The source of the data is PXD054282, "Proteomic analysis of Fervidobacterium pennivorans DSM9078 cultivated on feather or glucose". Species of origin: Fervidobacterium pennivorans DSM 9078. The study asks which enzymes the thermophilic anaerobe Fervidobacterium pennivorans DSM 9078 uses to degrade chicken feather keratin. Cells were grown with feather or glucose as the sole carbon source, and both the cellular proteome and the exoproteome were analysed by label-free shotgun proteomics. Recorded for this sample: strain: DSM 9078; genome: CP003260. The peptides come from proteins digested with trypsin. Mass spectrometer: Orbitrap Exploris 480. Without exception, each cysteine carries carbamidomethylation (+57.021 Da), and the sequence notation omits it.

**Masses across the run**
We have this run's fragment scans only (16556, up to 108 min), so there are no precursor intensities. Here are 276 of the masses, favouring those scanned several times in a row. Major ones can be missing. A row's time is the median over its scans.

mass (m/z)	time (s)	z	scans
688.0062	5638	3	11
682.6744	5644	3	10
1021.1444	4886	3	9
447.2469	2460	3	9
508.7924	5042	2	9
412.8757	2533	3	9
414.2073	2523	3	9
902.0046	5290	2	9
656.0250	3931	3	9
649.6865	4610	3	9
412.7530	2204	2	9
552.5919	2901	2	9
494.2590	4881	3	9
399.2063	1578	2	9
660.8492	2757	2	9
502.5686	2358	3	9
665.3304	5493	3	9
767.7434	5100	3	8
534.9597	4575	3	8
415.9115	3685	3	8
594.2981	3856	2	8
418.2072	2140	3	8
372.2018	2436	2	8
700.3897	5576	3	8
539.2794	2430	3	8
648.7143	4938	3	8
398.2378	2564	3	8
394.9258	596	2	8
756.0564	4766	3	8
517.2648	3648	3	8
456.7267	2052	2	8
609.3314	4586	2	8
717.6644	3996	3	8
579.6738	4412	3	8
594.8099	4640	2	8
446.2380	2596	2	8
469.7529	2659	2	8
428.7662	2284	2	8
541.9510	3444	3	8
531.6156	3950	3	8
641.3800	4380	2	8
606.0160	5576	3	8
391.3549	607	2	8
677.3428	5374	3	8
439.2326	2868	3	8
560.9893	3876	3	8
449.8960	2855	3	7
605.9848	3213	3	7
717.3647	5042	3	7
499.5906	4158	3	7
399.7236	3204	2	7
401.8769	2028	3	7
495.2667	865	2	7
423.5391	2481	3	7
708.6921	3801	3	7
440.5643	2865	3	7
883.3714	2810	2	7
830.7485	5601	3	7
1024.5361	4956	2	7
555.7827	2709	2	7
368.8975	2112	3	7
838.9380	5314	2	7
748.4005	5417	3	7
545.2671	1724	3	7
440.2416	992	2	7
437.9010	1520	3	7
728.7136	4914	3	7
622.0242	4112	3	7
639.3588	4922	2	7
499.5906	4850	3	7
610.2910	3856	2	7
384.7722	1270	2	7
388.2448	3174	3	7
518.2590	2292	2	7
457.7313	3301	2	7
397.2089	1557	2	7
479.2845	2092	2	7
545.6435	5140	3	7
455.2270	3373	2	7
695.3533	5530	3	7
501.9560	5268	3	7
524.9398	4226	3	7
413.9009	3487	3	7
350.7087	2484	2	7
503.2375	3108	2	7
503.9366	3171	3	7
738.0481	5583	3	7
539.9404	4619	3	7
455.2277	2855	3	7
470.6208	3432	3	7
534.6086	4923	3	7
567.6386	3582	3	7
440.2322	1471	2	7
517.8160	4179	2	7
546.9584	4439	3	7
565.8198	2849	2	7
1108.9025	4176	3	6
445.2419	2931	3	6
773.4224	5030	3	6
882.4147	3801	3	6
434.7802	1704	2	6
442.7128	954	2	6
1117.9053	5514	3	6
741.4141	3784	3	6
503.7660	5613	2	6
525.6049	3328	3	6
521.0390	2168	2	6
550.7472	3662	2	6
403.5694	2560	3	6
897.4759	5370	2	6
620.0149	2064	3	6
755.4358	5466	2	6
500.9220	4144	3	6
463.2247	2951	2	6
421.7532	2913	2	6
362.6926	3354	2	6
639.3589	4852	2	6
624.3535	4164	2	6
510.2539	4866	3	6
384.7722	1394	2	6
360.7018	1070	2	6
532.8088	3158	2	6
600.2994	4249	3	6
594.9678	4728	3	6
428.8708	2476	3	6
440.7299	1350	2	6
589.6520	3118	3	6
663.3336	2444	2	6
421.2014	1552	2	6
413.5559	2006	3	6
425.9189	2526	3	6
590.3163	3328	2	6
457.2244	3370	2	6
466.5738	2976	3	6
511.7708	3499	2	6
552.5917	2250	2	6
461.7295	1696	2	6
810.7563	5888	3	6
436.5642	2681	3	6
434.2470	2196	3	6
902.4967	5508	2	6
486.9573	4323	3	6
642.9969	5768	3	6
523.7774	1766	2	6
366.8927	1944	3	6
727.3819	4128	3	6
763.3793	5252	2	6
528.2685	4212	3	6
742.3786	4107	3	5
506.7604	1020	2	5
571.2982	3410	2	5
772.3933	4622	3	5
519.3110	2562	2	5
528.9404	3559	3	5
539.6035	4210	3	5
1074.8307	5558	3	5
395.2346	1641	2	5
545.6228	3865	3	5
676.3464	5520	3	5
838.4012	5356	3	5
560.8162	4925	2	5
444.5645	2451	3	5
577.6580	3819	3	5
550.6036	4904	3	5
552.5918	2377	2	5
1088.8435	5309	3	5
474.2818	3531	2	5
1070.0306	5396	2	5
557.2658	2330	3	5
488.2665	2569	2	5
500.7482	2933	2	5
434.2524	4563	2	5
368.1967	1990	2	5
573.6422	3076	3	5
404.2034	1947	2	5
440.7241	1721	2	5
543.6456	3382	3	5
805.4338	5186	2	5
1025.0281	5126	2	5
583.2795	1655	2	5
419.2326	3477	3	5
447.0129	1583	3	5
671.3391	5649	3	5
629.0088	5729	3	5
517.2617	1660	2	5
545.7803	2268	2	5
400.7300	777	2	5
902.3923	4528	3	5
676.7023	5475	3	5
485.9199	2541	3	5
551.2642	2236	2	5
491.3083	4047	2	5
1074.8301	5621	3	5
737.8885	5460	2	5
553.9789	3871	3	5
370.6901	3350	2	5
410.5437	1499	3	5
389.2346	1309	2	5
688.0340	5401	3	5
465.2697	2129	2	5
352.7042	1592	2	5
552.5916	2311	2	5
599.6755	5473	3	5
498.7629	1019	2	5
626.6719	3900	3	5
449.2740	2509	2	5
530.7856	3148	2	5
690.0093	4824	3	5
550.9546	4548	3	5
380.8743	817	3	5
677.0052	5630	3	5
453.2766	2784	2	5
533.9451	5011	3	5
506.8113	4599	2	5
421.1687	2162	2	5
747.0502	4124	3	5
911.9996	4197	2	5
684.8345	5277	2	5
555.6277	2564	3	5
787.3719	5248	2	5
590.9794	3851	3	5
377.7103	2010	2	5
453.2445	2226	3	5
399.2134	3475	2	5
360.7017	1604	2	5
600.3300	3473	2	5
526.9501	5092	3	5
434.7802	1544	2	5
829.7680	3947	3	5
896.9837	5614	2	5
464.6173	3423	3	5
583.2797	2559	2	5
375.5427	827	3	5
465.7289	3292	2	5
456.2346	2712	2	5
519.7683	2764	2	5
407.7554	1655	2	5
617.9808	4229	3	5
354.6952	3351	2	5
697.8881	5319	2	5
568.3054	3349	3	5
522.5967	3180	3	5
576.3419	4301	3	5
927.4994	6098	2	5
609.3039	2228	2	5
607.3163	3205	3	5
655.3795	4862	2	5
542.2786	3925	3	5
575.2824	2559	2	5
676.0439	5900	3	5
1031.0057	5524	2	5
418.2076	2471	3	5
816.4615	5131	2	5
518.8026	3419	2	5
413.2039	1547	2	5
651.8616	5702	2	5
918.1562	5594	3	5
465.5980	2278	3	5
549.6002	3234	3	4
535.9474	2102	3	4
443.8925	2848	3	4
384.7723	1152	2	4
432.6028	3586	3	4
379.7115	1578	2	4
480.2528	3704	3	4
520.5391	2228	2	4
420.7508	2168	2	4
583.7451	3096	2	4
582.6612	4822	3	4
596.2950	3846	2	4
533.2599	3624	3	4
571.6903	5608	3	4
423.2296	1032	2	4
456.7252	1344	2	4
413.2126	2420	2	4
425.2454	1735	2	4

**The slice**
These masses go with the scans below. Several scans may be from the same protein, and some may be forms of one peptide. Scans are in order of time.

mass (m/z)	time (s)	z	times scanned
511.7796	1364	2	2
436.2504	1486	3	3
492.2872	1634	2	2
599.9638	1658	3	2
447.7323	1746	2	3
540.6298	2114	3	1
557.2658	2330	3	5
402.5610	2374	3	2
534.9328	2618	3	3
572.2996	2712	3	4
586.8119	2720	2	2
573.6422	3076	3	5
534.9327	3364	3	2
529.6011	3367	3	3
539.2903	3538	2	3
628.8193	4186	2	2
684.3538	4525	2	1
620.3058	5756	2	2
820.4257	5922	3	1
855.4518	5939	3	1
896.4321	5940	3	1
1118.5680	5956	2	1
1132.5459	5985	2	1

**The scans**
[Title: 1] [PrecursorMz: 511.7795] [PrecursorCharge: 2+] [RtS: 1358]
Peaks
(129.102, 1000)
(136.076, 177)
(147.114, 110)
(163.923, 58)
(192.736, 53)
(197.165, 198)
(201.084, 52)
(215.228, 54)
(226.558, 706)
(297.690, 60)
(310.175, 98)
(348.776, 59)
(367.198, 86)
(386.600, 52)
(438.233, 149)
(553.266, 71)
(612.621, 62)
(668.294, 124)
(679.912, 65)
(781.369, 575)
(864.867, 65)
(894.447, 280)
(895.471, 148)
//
Possible peptides:
- KILDDAGYK, high
Source protein: ABC-type dipeptide transport system, periplasmic component (Ferpe_0409, H9UAK6)
Peak annotations: 129.102: y1-H2O+ | 136.076: immonium Y | 147.114: y1+ | 310.175: y2+ | 367.198: y3+ | 438.233: y4+ | 553.266: y5+ | 668.294: y6+ | 781.369: y7+ | 894.447: y8+

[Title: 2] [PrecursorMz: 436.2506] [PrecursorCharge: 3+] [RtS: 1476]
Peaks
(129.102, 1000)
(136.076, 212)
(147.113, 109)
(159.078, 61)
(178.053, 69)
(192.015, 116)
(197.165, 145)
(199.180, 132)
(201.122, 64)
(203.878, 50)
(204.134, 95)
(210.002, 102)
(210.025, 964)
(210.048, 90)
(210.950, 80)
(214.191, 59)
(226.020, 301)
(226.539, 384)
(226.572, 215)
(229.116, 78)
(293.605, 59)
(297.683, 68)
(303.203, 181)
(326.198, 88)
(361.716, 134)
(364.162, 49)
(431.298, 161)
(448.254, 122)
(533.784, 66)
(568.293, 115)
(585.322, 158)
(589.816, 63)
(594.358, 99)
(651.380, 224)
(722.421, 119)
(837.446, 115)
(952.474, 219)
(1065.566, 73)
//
Relative to scan 1, this peptide measures about 284.19 Da heavier. Shared peaks include scan 1's y1+. Moved by the same mass: scan 1's y2+ to 594.358 (y5+ here), y3+ to 651.380 (y6+ here), y4+ to 722.421 (y7+ here), y5+ to 837.446 (y8+ here), y6+ to 952.474 (y9+ here).
Possible peptides:
- KILDDAGYKVGK, high
Source protein: ABC-type dipeptide transport system, periplasmic component (Ferpe_0409, H9UAK6)
Peak annotations: 129.102: y1-H2O+ | 136.076: immonium Y | 147.113: y1+ | 204.134: y2+ | 214.191: a2+ | 297.683: y5++ | 303.203: y3+ | 326.198: y6++ | 361.716: y7++ | 431.298: y4+ | 448.254: int GYKV | 568.293: b5-NH3+ | 585.322: b5+ | 589.816: y11++ | 594.358: y5+ | 651.380: y6+ | 722.421: y7+ | 837.446: y8+ | 952.474: y9+ | 1065.566: y10+

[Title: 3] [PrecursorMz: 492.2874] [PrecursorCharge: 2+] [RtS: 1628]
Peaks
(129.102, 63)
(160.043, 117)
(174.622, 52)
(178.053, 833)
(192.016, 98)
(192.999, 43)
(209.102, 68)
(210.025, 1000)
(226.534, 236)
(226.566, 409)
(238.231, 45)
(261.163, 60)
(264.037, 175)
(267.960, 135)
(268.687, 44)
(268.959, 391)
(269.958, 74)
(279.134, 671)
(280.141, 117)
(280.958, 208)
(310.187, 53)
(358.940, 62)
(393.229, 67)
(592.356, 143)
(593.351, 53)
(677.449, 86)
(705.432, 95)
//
Possible peptides:
- KAIAHAIPY, low
Source protein: ABC-type dipeptide transport system, periplasmic component (Ferpe_0409, H9UAK6), if the peptide is right
Peak annotations: 261.163: b5++ | 279.134: y2+ | 592.356: b6+ | 677.449: a7+ | 705.432: b7+

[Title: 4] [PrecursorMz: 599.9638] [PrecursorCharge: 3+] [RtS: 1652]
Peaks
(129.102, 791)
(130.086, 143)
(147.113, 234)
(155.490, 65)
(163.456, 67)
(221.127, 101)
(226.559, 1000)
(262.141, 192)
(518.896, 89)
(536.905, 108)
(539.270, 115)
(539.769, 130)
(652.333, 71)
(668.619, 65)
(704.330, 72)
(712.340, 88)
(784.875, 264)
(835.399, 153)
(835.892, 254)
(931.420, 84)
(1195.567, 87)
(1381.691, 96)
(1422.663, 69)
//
Possible peptides:
- KTFGTADGRPDYNLDK, fairly high
Source protein: ABC-type dipeptide transport system, periplasmic component (Ferpe_0409, H9UAK6)
Peak annotations: 129.102: y1-H2O+ | 130.086: y1-NH3+ | 147.113: y1+ | 262.141: y2+ | 539.270: y9++ | 539.769: y9++ isotope | 652.333: y5+ | 704.330: b7-NH3+ | 712.340: b13++ | 784.875: y14++ | 835.399: y15++

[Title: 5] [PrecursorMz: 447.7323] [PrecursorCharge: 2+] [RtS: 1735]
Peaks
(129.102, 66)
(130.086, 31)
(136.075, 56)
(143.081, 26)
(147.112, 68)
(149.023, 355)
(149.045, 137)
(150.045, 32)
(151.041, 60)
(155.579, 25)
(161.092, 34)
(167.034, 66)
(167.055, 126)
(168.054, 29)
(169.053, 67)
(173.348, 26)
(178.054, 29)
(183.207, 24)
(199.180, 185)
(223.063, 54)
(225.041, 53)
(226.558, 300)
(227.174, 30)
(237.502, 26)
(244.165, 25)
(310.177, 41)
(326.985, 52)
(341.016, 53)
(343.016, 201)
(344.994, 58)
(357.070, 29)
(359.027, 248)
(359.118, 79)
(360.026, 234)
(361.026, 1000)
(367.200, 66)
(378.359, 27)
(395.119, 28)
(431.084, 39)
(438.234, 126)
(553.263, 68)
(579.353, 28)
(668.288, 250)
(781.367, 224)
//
Compared with scan 1, this peptide measures about 128.09 Da lighter. Shared peaks include scan 1's y1+, y2+, y3+, y4+, y5+, y6+ and y7+.
Possible peptides:
- ILDDAGYK, high
Source protein: ABC-type dipeptide transport system, periplasmic component (Ferpe_0409, H9UAK6)
Peak annotations: 129.102: y1-H2O+ | 130.086: y1-NH3+ | 136.075: immonium Y | 147.112: y1+ | 199.180: a2+ | 227.174: b2+ | 310.177: y2+ | 359.118: int DDAG | 367.200: y3+ | 438.234: y4+ | 553.263: y5+ | 668.288: y6+ | 781.367: y7+

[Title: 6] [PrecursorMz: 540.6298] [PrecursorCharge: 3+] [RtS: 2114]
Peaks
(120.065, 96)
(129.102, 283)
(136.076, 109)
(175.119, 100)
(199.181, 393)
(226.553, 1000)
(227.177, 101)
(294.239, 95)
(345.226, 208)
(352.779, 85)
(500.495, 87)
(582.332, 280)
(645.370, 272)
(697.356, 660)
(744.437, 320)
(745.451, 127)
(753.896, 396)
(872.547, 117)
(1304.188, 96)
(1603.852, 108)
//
Possible peptides:
- ILDDAGYKVGKDGIR, high
Source protein: ABC-type dipeptide transport system, periplasmic component (Ferpe_0409, H9UAK6)
Peak annotations: 136.076: immonium Y | 175.119: y1+ | 199.181: a2+ | 227.177: b2+ | 345.226: y3+ | 582.332: y11++ | 645.370: y6+ | 697.356: y13++ | 744.437: y7+ | 753.896: y14++

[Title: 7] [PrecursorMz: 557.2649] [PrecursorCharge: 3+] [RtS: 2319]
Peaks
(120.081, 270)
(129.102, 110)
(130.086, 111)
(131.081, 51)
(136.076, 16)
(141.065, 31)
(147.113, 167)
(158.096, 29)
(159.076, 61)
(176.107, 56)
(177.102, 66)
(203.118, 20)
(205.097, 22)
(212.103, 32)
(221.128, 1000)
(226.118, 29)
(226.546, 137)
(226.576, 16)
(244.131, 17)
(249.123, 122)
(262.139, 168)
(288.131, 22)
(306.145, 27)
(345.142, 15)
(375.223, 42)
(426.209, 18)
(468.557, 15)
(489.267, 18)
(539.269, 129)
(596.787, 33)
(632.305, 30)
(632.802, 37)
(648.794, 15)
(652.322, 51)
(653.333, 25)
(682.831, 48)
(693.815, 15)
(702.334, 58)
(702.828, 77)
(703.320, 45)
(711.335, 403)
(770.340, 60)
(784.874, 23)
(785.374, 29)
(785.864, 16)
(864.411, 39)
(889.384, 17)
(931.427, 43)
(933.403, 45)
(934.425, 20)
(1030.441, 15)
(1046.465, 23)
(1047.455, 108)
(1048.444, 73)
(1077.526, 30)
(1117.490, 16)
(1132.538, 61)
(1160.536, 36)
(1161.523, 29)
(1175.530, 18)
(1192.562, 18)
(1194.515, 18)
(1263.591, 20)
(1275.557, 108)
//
Compared with scan 4, the neutral mass is about 128.10 Da lighter. Recurring here: that scan's y1+, y2+, y5+, y9++ and y14++.
Possible peptides:
- TFGTADGRPDYNLDK, high
Source protein: ABC-type dipeptide transport system, periplasmic component (Ferpe_0409, H9UAK6)
Peak annotations: 120.081: immonium F | 129.102: y1-H2O+ | 130.086: y1-NH3+ | 131.081: int GT-CO | 136.076: immonium Y | 141.065: int GT-H2O | 147.113: y1+ | 159.076: int GT | 177.102: int FG-CO | 205.097: int FG | 221.128: a2+ | 244.131: y2-H2O+ | 249.123: b2+ | 262.139: y2+ | 288.131: b3-H2O+ | 306.145: b3+ | 345.142: int GTAD | 375.223: y3+ | 426.209: int DGRP | 489.267: y4+ | 539.269: y9++ | 596.787: y10++ | 632.305: y11++ | 632.802: y11++ isotope | 652.322: y5+ | 682.831: y12++ | 702.334: y13-H2O++ | 702.828: y13-NH3++ | 711.335: y13++ | 784.874: y14++ | 785.374: y14++ isotope | 864.411: y7+ | 1077.526: y9+ | 1175.530: y10-NH3+ | 1192.562: y10+ | 1263.591: y11+

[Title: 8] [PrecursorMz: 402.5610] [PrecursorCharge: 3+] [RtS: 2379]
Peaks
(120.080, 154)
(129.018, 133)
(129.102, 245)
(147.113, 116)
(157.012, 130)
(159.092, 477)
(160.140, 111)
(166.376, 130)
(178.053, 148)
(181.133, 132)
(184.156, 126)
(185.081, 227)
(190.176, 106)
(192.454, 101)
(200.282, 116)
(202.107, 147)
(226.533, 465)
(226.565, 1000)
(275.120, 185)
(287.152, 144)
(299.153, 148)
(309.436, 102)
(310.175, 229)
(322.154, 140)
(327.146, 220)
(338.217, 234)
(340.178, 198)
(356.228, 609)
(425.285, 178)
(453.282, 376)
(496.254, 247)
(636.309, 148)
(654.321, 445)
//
Possible peptides:
- KNLPVGTWYK, high
Source protein: ABC-type dipeptide transport system, periplasmic component (Ferpe_0409, H9UAK6)
Peak annotations: 129.102: y1-H2O+ | 147.113: y1+ | 159.092: immonium W | 299.153: y4++ | 310.175: y2+ | 338.217: b3-H2O+ | 356.228: b3+ | 425.285: a4+ | 453.282: b4+ | 496.254: y3+ | 636.309: y5-H2O+ | 654.321: y5+

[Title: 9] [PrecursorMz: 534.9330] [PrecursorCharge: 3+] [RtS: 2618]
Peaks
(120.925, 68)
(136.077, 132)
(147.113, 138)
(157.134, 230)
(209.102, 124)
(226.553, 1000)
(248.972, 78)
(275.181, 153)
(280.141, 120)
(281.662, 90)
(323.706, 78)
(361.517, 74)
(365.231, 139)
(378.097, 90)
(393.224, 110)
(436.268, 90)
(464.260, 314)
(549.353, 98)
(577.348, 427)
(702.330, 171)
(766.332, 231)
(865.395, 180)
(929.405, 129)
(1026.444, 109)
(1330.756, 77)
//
Possible peptides:
- AIAHAIPYDDM[Oxidation]LEK, fairly high
Source protein: ABC-type dipeptide transport system, periplasmic component (Ferpe_0409, H9UAK6)
Peak annotations: 136.077: immonium Y | 147.113: y1+ | 157.134: a2+ | 209.102: int AH | 280.141: int AHA | 365.231: a4+ | 378.097: int DDM[Oxidation] | 393.224: b4+ | 436.268: a5+ | 464.260: b5+ | 549.353: a6+ | 577.348: b6+ | 702.330: y6-CH4SO+ | 766.332: y6+ | 865.395: y7-CH4SO+ | 929.405: y7+ | 1026.444: y8+

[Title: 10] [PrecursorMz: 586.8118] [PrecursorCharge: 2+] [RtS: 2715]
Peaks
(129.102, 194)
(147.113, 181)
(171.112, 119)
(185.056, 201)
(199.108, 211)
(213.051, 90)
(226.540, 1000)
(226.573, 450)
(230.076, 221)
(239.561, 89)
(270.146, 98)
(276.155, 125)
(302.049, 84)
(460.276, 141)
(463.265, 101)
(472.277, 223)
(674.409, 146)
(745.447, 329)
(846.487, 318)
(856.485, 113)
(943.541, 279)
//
Possible peptides:
- DNPTATLAIEK, high
Source protein: ABC-type dipeptide transport system, periplasmic component (Ferpe_0409, H9UAK6)
Peak annotations: 129.102: y1-H2O+ | 147.113: y1+ | 171.112: int PT-CO | 199.108: int PT | 213.051: b2-NH3+ | 230.076: b2+ | 270.146: int PTA | 276.155: y2+ | 460.276: y4+ | 463.265: y9-H2O++ | 472.277: y9++ | 674.409: y6+ | 745.447: y7+ | 846.487: y8+ | 943.541: y9+

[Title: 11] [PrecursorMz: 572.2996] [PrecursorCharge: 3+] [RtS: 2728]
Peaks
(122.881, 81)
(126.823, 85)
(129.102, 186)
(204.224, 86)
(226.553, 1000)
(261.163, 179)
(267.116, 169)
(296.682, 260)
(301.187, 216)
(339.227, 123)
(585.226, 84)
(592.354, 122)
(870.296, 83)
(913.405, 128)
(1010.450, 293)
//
Possible peptides:
- KAIAHAIPYDDMLEK, fairly high
Source protein: ABC-type dipeptide transport system, periplasmic component (Ferpe_0409, H9UAK6)
Peak annotations: 129.102: y1-H2O+ | 261.163: b5++ | 296.682: b6++ | 592.354: b6+ | 913.405: y7+ | 1010.450: y8+

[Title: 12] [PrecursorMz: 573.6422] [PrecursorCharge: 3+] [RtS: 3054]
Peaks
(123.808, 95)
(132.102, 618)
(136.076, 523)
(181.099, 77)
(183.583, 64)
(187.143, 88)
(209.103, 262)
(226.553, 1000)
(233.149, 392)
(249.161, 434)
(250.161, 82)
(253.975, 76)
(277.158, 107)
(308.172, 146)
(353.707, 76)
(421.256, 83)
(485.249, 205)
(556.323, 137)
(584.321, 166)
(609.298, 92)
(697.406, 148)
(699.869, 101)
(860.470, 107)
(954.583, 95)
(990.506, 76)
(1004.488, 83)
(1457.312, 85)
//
Possible peptides:
- YIAHVIYKDNPTATL, high
Source protein: ABC-type dipeptide transport system, periplasmic component (Ferpe_0409, H9UAK6)
Peak annotations: 132.102: y1+ | 136.076: immonium Y | 209.103: int AH | 233.149: y2+ | 249.161: a2+ | 277.158: b2+ | 308.172: int AHV | 421.256: int IAHV | 485.249: b4+ | 556.323: a5+ | 584.321: b5+ | 697.406: b6+ | 699.869: b12-NH3++ | 860.470: b7+ | 1004.488: y9-H2O+

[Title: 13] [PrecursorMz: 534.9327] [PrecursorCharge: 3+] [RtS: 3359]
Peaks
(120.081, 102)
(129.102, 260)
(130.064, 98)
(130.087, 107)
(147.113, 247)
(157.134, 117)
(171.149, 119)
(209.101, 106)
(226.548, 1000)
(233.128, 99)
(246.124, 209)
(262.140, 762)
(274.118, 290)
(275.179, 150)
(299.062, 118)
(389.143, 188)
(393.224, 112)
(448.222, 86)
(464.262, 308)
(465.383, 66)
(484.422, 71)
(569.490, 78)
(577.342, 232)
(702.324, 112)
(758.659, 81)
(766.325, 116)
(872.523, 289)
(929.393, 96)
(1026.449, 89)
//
The same precursor as scan 9, but 12 min later. Recurring here: that scan's b4+, b5+, b6+, y1+, y6+, y7+ and y8+.
Possible peptides:
- AIAHAIPYDDM[Oxidation]LEK, fairly high
Source protein: ABC-type dipeptide transport system, periplasmic component (Ferpe_0409, H9UAK6)
Peak annotations: 129.102: y1-H2O+ | 130.087: y1-NH3+ | 147.113: y1+ | 157.134: a2+ | 393.224: b4+ | 464.262: b5+ | 577.342: b6+ | 766.325: y6+ | 929.393: y7+ | 1026.449: y8+

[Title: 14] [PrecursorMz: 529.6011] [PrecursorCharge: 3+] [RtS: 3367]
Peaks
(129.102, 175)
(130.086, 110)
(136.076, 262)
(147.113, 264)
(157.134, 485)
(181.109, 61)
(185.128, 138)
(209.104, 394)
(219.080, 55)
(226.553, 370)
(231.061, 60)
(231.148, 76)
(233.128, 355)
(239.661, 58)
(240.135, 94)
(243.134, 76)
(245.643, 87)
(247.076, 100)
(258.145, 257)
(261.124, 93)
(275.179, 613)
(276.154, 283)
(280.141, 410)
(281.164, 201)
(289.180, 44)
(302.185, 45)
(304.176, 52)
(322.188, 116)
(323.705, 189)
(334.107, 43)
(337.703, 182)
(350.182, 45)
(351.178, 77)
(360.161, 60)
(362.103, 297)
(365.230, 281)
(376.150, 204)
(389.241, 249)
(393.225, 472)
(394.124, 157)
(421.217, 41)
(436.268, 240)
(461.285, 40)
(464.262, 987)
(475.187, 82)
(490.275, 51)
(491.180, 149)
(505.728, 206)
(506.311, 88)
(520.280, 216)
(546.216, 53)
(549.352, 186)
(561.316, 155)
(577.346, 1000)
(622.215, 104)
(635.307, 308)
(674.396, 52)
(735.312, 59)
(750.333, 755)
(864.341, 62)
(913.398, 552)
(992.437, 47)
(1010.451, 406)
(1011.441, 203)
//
Compared with scan 13, the neutral mass is about 15.99 Da lighter. Shared peaks include that scan's b4+, b5+, b6+ and y1+. Shifted by that mass: scan 13's y6+ to 750.333, y7+ to 913.398, y8+ to 1010.451.
Possible peptides:
- AIAHAIPYDDMLEK, high
Source protein: ABC-type dipeptide transport system, periplasmic component (Ferpe_0409, H9UAK6)
Peak annotations: 129.102: y1-H2O+ | 130.086: y1-NH3+ | 136.076: immonium Y | 147.113: y1+ | 157.134: a2+ | 181.109: int AH-CO | 185.128: b2+ | 209.104: int AH | 219.080: int DM-CO | 231.061: int DD | 233.128: int PY-CO | 243.134: int LE | 247.076: int DM | 258.145: y2-H2O+ | 261.124: int PY | 276.154: y2+ | 280.141: int AHA | 289.180: b6++ | 322.188: int IAH | 337.703: b7++ | 360.161: int DML | 362.103: int DDM | 365.230: a4+ | 376.150: int PYD | 389.241: y3+ | 393.225: b4+ | 394.124: int YDD | 436.268: a5+ | 464.262: b5+ | 475.187: int DDML | 491.180: int PYDD | 505.728: y8++ | 520.280: y4+ | 549.352: a6+ | 577.346: b6+ | 622.215: int PYDDM | 635.307: y5+ | 674.396: b7+ | 750.333: y6+ | 913.398: y7+ | 992.437: y8-H2O+ | 1010.451: y8+

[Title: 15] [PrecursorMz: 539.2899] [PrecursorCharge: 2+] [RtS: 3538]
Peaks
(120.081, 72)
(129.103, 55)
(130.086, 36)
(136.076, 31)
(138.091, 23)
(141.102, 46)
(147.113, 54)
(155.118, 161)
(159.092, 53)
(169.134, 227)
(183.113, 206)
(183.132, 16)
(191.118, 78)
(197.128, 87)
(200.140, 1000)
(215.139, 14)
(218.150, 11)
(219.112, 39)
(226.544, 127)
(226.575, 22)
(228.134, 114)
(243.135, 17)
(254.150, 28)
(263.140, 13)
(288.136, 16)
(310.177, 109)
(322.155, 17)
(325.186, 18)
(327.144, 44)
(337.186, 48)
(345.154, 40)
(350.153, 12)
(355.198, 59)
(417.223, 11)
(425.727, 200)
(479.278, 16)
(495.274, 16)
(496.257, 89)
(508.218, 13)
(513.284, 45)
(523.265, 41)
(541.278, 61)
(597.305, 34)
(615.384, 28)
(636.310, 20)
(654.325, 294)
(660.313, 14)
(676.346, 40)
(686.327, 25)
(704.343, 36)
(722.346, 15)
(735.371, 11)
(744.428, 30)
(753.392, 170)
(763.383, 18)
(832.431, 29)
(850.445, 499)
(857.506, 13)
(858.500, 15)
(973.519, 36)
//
Compared with scan 8, the neutral mass is about 128.10 Da lighter. Recurring here: scan 8's y1+, y2+, y3+ and y5+. Shifted by that mass: scan 8's b3+ to 228.134 (b2+ here), b4+ to 325.186 (b3+ here).
Possible peptides:
- NLPVGTWYK, high
Source protein: ABC-type dipeptide transport system, periplasmic component (Ferpe_0409, H9UAK6)
Peak annotations: 129.103: y1-H2O+ | 130.086: y1-NH3+ | 136.076: immonium Y | 147.113: y1+ | 159.092: immonium W | 169.134: int PV-CO | 197.128: int PV | 200.140: a2+ | 228.134: b2+ | 254.150: int PVG | 288.136: int TW | 310.177: y2+ | 322.155: int WY-CO | 325.186: b3+ | 327.144: int GTW-H2O | 345.154: int GTW | 350.153: int WY | 355.198: int PVGT | 425.727: y7++ | 496.257: y3+ | 508.218: int GTWY | 541.278: int PVGTW | 597.305: y4+ | 636.310: y5-H2O+ | 654.325: y5+ | 704.343: int PVGTWY | 753.392: y6+ | 832.431: y7-H2O+ | 850.445: y7+

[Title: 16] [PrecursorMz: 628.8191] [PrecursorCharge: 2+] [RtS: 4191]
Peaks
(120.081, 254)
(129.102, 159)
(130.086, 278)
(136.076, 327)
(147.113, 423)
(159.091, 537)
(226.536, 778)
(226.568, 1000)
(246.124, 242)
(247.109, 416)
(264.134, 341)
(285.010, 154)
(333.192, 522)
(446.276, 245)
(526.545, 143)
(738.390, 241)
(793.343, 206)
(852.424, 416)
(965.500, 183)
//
Possible peptides:
- QYINYELWK, high
Source protein: ABC-type dipeptide transport system, periplasmic component (Ferpe_0409, H9UAK6)
Peak annotations: 129.102: y1-H2O+ | 130.086: y1-NH3+ | 136.076: immonium Y | 147.113: y1+ | 159.091: immonium W | 264.134: a2+ | 333.192: y2+ | 446.276: y3+ | 852.424: y6+

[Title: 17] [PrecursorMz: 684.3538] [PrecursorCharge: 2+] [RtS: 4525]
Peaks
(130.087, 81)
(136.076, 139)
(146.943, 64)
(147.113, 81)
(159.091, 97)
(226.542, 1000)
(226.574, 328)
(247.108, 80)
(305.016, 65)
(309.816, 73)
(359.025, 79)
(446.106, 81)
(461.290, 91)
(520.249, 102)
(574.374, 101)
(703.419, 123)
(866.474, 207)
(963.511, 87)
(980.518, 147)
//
Possible peptides:
- [Gln->pyro-Glu]-QYINYELWKK, high
Source protein: ABC-type dipeptide transport system, periplasmic component (Ferpe_0409, H9UAK6)
Peak annotations: 130.087: y1-NH3+ | 136.076: immonium Y | 147.113: y1+ | 159.091: immonium W | 247.108: a2+ | 461.290: y3+ | 574.374: y4+ | 703.419: y5+ | 866.474: y6+ | 963.511: y7-NH3+ | 980.518: y7+

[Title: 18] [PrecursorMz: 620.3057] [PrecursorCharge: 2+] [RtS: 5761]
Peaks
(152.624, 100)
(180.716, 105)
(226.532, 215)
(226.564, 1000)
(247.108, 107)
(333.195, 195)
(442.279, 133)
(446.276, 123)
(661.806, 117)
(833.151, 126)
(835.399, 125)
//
Possible peptides:
- [Gln->pyro-Glu]-QYINYELWK, fairly high
Source protein: ABC-type dipeptide transport system, periplasmic component (Ferpe_0409, H9UAK6)
Peak annotations: 247.108: a2+ | 333.195: y2+ | 446.276: y3+ | 835.399: y6-NH3+

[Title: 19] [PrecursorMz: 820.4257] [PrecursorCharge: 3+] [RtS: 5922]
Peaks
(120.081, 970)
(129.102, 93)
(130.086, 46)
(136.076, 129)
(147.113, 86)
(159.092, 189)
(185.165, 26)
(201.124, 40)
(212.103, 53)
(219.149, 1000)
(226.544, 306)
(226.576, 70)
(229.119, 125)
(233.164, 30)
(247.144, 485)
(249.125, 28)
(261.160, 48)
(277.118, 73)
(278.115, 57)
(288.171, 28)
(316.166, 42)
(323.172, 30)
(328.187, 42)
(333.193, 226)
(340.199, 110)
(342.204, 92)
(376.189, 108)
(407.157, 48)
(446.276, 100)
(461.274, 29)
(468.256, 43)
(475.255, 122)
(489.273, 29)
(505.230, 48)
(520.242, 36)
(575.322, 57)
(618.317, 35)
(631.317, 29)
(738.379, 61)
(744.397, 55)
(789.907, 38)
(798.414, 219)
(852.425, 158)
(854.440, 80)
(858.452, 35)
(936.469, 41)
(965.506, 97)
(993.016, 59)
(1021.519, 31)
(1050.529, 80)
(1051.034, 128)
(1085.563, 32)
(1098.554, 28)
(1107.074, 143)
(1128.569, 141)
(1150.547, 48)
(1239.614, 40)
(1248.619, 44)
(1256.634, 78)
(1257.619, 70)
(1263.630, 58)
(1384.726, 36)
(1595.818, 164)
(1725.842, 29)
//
Compared with scan 16, the neutral mass is about 1202.63 Da heavier. The peaks in common include scan 16's y1+, y2+, y3+ and y6+.
Possible peptides:
- FVIDLFEPNKQYINYELWK, high
Source protein: ABC-type dipeptide transport system, periplasmic component (Ferpe_0409, H9UAK6)
Peak annotations: 120.081: immonium F | 129.102: y1-H2O+ | 130.086: y1-NH3+ | 136.076: immonium Y | 147.113: y1+ | 159.092: immonium W | 201.124: int ID-CO | 212.103: int PN | 219.149: a2+ | 229.119: int ID | 233.164: int LF-CO | 247.144: b2+ | 249.125: int FE-CO | 261.160: int LF | 277.118: int FE | 278.115: int NY | 316.166: y2-NH3+ | 328.187: int VID | 333.193: y2+ | 340.199: int PNK | 342.204: int IDL | 376.189: int DLF | 407.157: int NYE | 446.276: y3+ | 468.256: int PNKQ | 475.255: b4+ | 489.273: int IDLF | 505.230: int DLFE | 520.242: int INYE | 575.322: y4+ | 631.317: int PNKQY | 738.379: y5+ | 789.907: y12-NH3++ | 798.414: y12++ | 852.425: y6+ | 936.469: y14++ | 965.506: y7+ | 993.016: y15++ | 1050.529: y16++ | 1051.034: y16++ isotope | 1098.554: y17-NH3++ | 1107.074: y17++ | 1128.569: y8+ | 1239.614: y9-NH3+ | 1256.634: y9+ | 1384.726: y10+ | 1595.818: y12+

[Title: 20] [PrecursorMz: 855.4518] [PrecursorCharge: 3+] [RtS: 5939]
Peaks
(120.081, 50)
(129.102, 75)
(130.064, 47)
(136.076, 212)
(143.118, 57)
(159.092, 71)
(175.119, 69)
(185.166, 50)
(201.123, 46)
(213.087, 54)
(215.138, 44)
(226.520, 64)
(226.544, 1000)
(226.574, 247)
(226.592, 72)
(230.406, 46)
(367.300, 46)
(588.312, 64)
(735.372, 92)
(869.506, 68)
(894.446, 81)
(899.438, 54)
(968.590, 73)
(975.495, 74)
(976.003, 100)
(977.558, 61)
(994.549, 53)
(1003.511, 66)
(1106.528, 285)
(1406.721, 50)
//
Possible peptides:
- SLKQIGIEVITEFPDFTVWADR, fairly high
Source protein: ABC-type dipeptide transport system, periplasmic component (Ferpe_0409, H9UAK6)
Peak annotations: 120.081: immonium F | 159.092: immonium W | 175.119: y1+ | 201.123: b2+ | 869.506: b8+ | 894.446: y7+ | 1106.528: y9+

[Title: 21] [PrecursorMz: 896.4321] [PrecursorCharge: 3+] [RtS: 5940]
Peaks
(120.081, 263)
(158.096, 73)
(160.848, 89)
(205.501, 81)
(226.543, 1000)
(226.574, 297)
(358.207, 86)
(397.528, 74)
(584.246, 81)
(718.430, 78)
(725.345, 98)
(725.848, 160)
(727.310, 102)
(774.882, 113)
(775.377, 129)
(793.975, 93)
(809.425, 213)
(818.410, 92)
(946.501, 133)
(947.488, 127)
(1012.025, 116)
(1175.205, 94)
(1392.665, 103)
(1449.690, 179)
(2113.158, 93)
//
Possible peptides:
- GTFDMIISWSVGPSFDHPFNIYR as its M+1 isotope, fairly high
Source protein: ABC-type dipeptide transport system, periplasmic component (Ferpe_0409, H9UAK6)
Peak annotations: 120.081: immonium F | 158.096: y1-NH3+ | 584.246: int PSFDH | 725.345: y12++ | 725.848: y12++ isotope | 774.882: y13++ | 809.425: y6+ | 818.410: y14++ | 946.501: y7+ | 1392.665: y11+ | 1449.690: y12+

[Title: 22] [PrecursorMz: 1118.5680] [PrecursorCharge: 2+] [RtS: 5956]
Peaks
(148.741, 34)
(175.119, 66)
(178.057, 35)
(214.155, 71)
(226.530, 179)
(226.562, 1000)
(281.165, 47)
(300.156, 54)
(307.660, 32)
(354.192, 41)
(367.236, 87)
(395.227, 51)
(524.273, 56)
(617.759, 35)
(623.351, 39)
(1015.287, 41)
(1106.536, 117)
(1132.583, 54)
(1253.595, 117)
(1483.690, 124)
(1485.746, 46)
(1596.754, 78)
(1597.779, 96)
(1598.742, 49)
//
Possible peptides:
- QIGIEVITEFPDFTVWADR, fairly high
Source protein: ABC-type dipeptide transport system, periplasmic component (Ferpe_0409, H9UAK6)
Peak annotations: 175.119: y1+ | 214.155: a2+ | 281.165: b3-H2O+ | 300.156: int GIE | 395.227: b4-NH3+ | 524.273: b5-NH3+ | 1106.536: y9+ | 1253.595: y10+ | 1483.690: y12+ | 1596.754: y13+

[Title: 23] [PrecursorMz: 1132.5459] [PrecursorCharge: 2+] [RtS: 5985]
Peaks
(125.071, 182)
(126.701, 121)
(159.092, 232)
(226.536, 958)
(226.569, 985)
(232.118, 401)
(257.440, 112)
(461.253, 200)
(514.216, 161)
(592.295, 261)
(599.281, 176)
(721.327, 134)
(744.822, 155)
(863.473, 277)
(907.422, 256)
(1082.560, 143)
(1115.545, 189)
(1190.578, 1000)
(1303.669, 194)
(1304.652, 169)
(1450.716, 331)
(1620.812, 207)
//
Possible peptides:
- GDVDWAGLFIPSVWEMWQK, fairly high
Source protein: ABC-type dipeptide transport system, periplasmic component (Ferpe_0409, H9UAK6)
Peak annotations: 159.092: immonium W | 461.253: y3+ | 592.295: y4+ | 721.327: y5+ | 907.422: y6+ | 1190.578: y9+ | 1303.669: y10+ | 1450.716: y11+ | 1620.812: y13+

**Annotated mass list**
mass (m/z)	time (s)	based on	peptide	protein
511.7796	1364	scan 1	KILDDAGYK	ABC-type dipeptide transport system, periplasmic component (H9UAK6)
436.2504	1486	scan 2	KILDDAGYKVGK	ABC-type dipeptide transport system, periplasmic component (H9UAK6)
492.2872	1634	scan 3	KAIAHAIPY (uncertain)	ABC-type dipeptide transport system, periplasmic component (H9UAK6), if the peptide is right
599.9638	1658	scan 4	KTFGTADGRPDYNLDK	ABC-type dipeptide transport system, periplasmic component (H9UAK6)
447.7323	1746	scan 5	ILDDAGYK	ABC-type dipeptide transport system, periplasmic component (H9UAK6)
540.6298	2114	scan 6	ILDDAGYKVGKDGIR	ABC-type dipeptide transport system, periplasmic component (H9UAK6)
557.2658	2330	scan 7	TFGTADGRPDYNLDK	ABC-type dipeptide transport system, periplasmic component (H9UAK6)
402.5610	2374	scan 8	KNLPVGTWYK	ABC-type dipeptide transport system, periplasmic component (H9UAK6)
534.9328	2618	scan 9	AIAHAIPYDDM[Oxidation]LEK	ABC-type dipeptide transport system, periplasmic component (H9UAK6)
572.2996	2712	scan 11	KAIAHAIPYDDMLEK	ABC-type dipeptide transport system, periplasmic component (H9UAK6)
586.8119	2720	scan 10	DNPTATLAIEK	ABC-type dipeptide transport system, periplasmic component (H9UAK6)
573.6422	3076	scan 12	YIAHVIYKDNPTATL	ABC-type dipeptide transport system, periplasmic component (H9UAK6)
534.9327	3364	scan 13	AIAHAIPYDDM[Oxidation]LEK	ABC-type dipeptide transport system, periplasmic component (H9UAK6)
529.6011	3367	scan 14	AIAHAIPYDDMLEK	ABC-type dipeptide transport system, periplasmic component (H9UAK6)
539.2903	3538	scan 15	NLPVGTWYK	ABC-type dipeptide transport system, periplasmic component (H9UAK6)
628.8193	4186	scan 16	QYINYELWK	ABC-type dipeptide transport system, periplasmic component (H9UAK6)
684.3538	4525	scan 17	[Gln->pyro-Glu]-QYINYELWKK	ABC-type dipeptide transport system, periplasmic component (H9UAK6)
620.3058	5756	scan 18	[Gln->pyro-Glu]-QYINYELWK	ABC-type dipeptide transport system, periplasmic component (H9UAK6)
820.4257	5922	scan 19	FVIDLFEPNKQYINYELWK	ABC-type dipeptide transport system, periplasmic component (H9UAK6)
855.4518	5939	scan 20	SLKQIGIEVITEFPDFTVWADR	ABC-type dipeptide transport system, periplasmic component (H9UAK6)
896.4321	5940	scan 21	GTFDMIISWSVGPSFDHPFNIYR as its M+1 isotope	ABC-type dipeptide transport system, periplasmic component (H9UAK6)
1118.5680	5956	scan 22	QIGIEVITEFPDFTVWADR	ABC-type dipeptide transport system, periplasmic component (H9UAK6)
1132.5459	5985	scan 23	GDVDWAGLFIPSVWEMWQK	ABC-type dipeptide transport system, periplasmic component (H9UAK6)

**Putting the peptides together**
- Scans 1, 2, 4, 5, 6, 7, 8, 9, 10, 11, 12, 13, 14, 15, 16, 17, 18, 19, 20, 21, 22 and 23: 19 peptides of ABC-type dipeptide transport system, periplasmic component (Ferpe_0409, H9UAK6). These scans cover residues 228-275, 304-318, 331-365, 368-383, 414-435 and 439-461 of its 604 residues. Scan 3 may belong here too.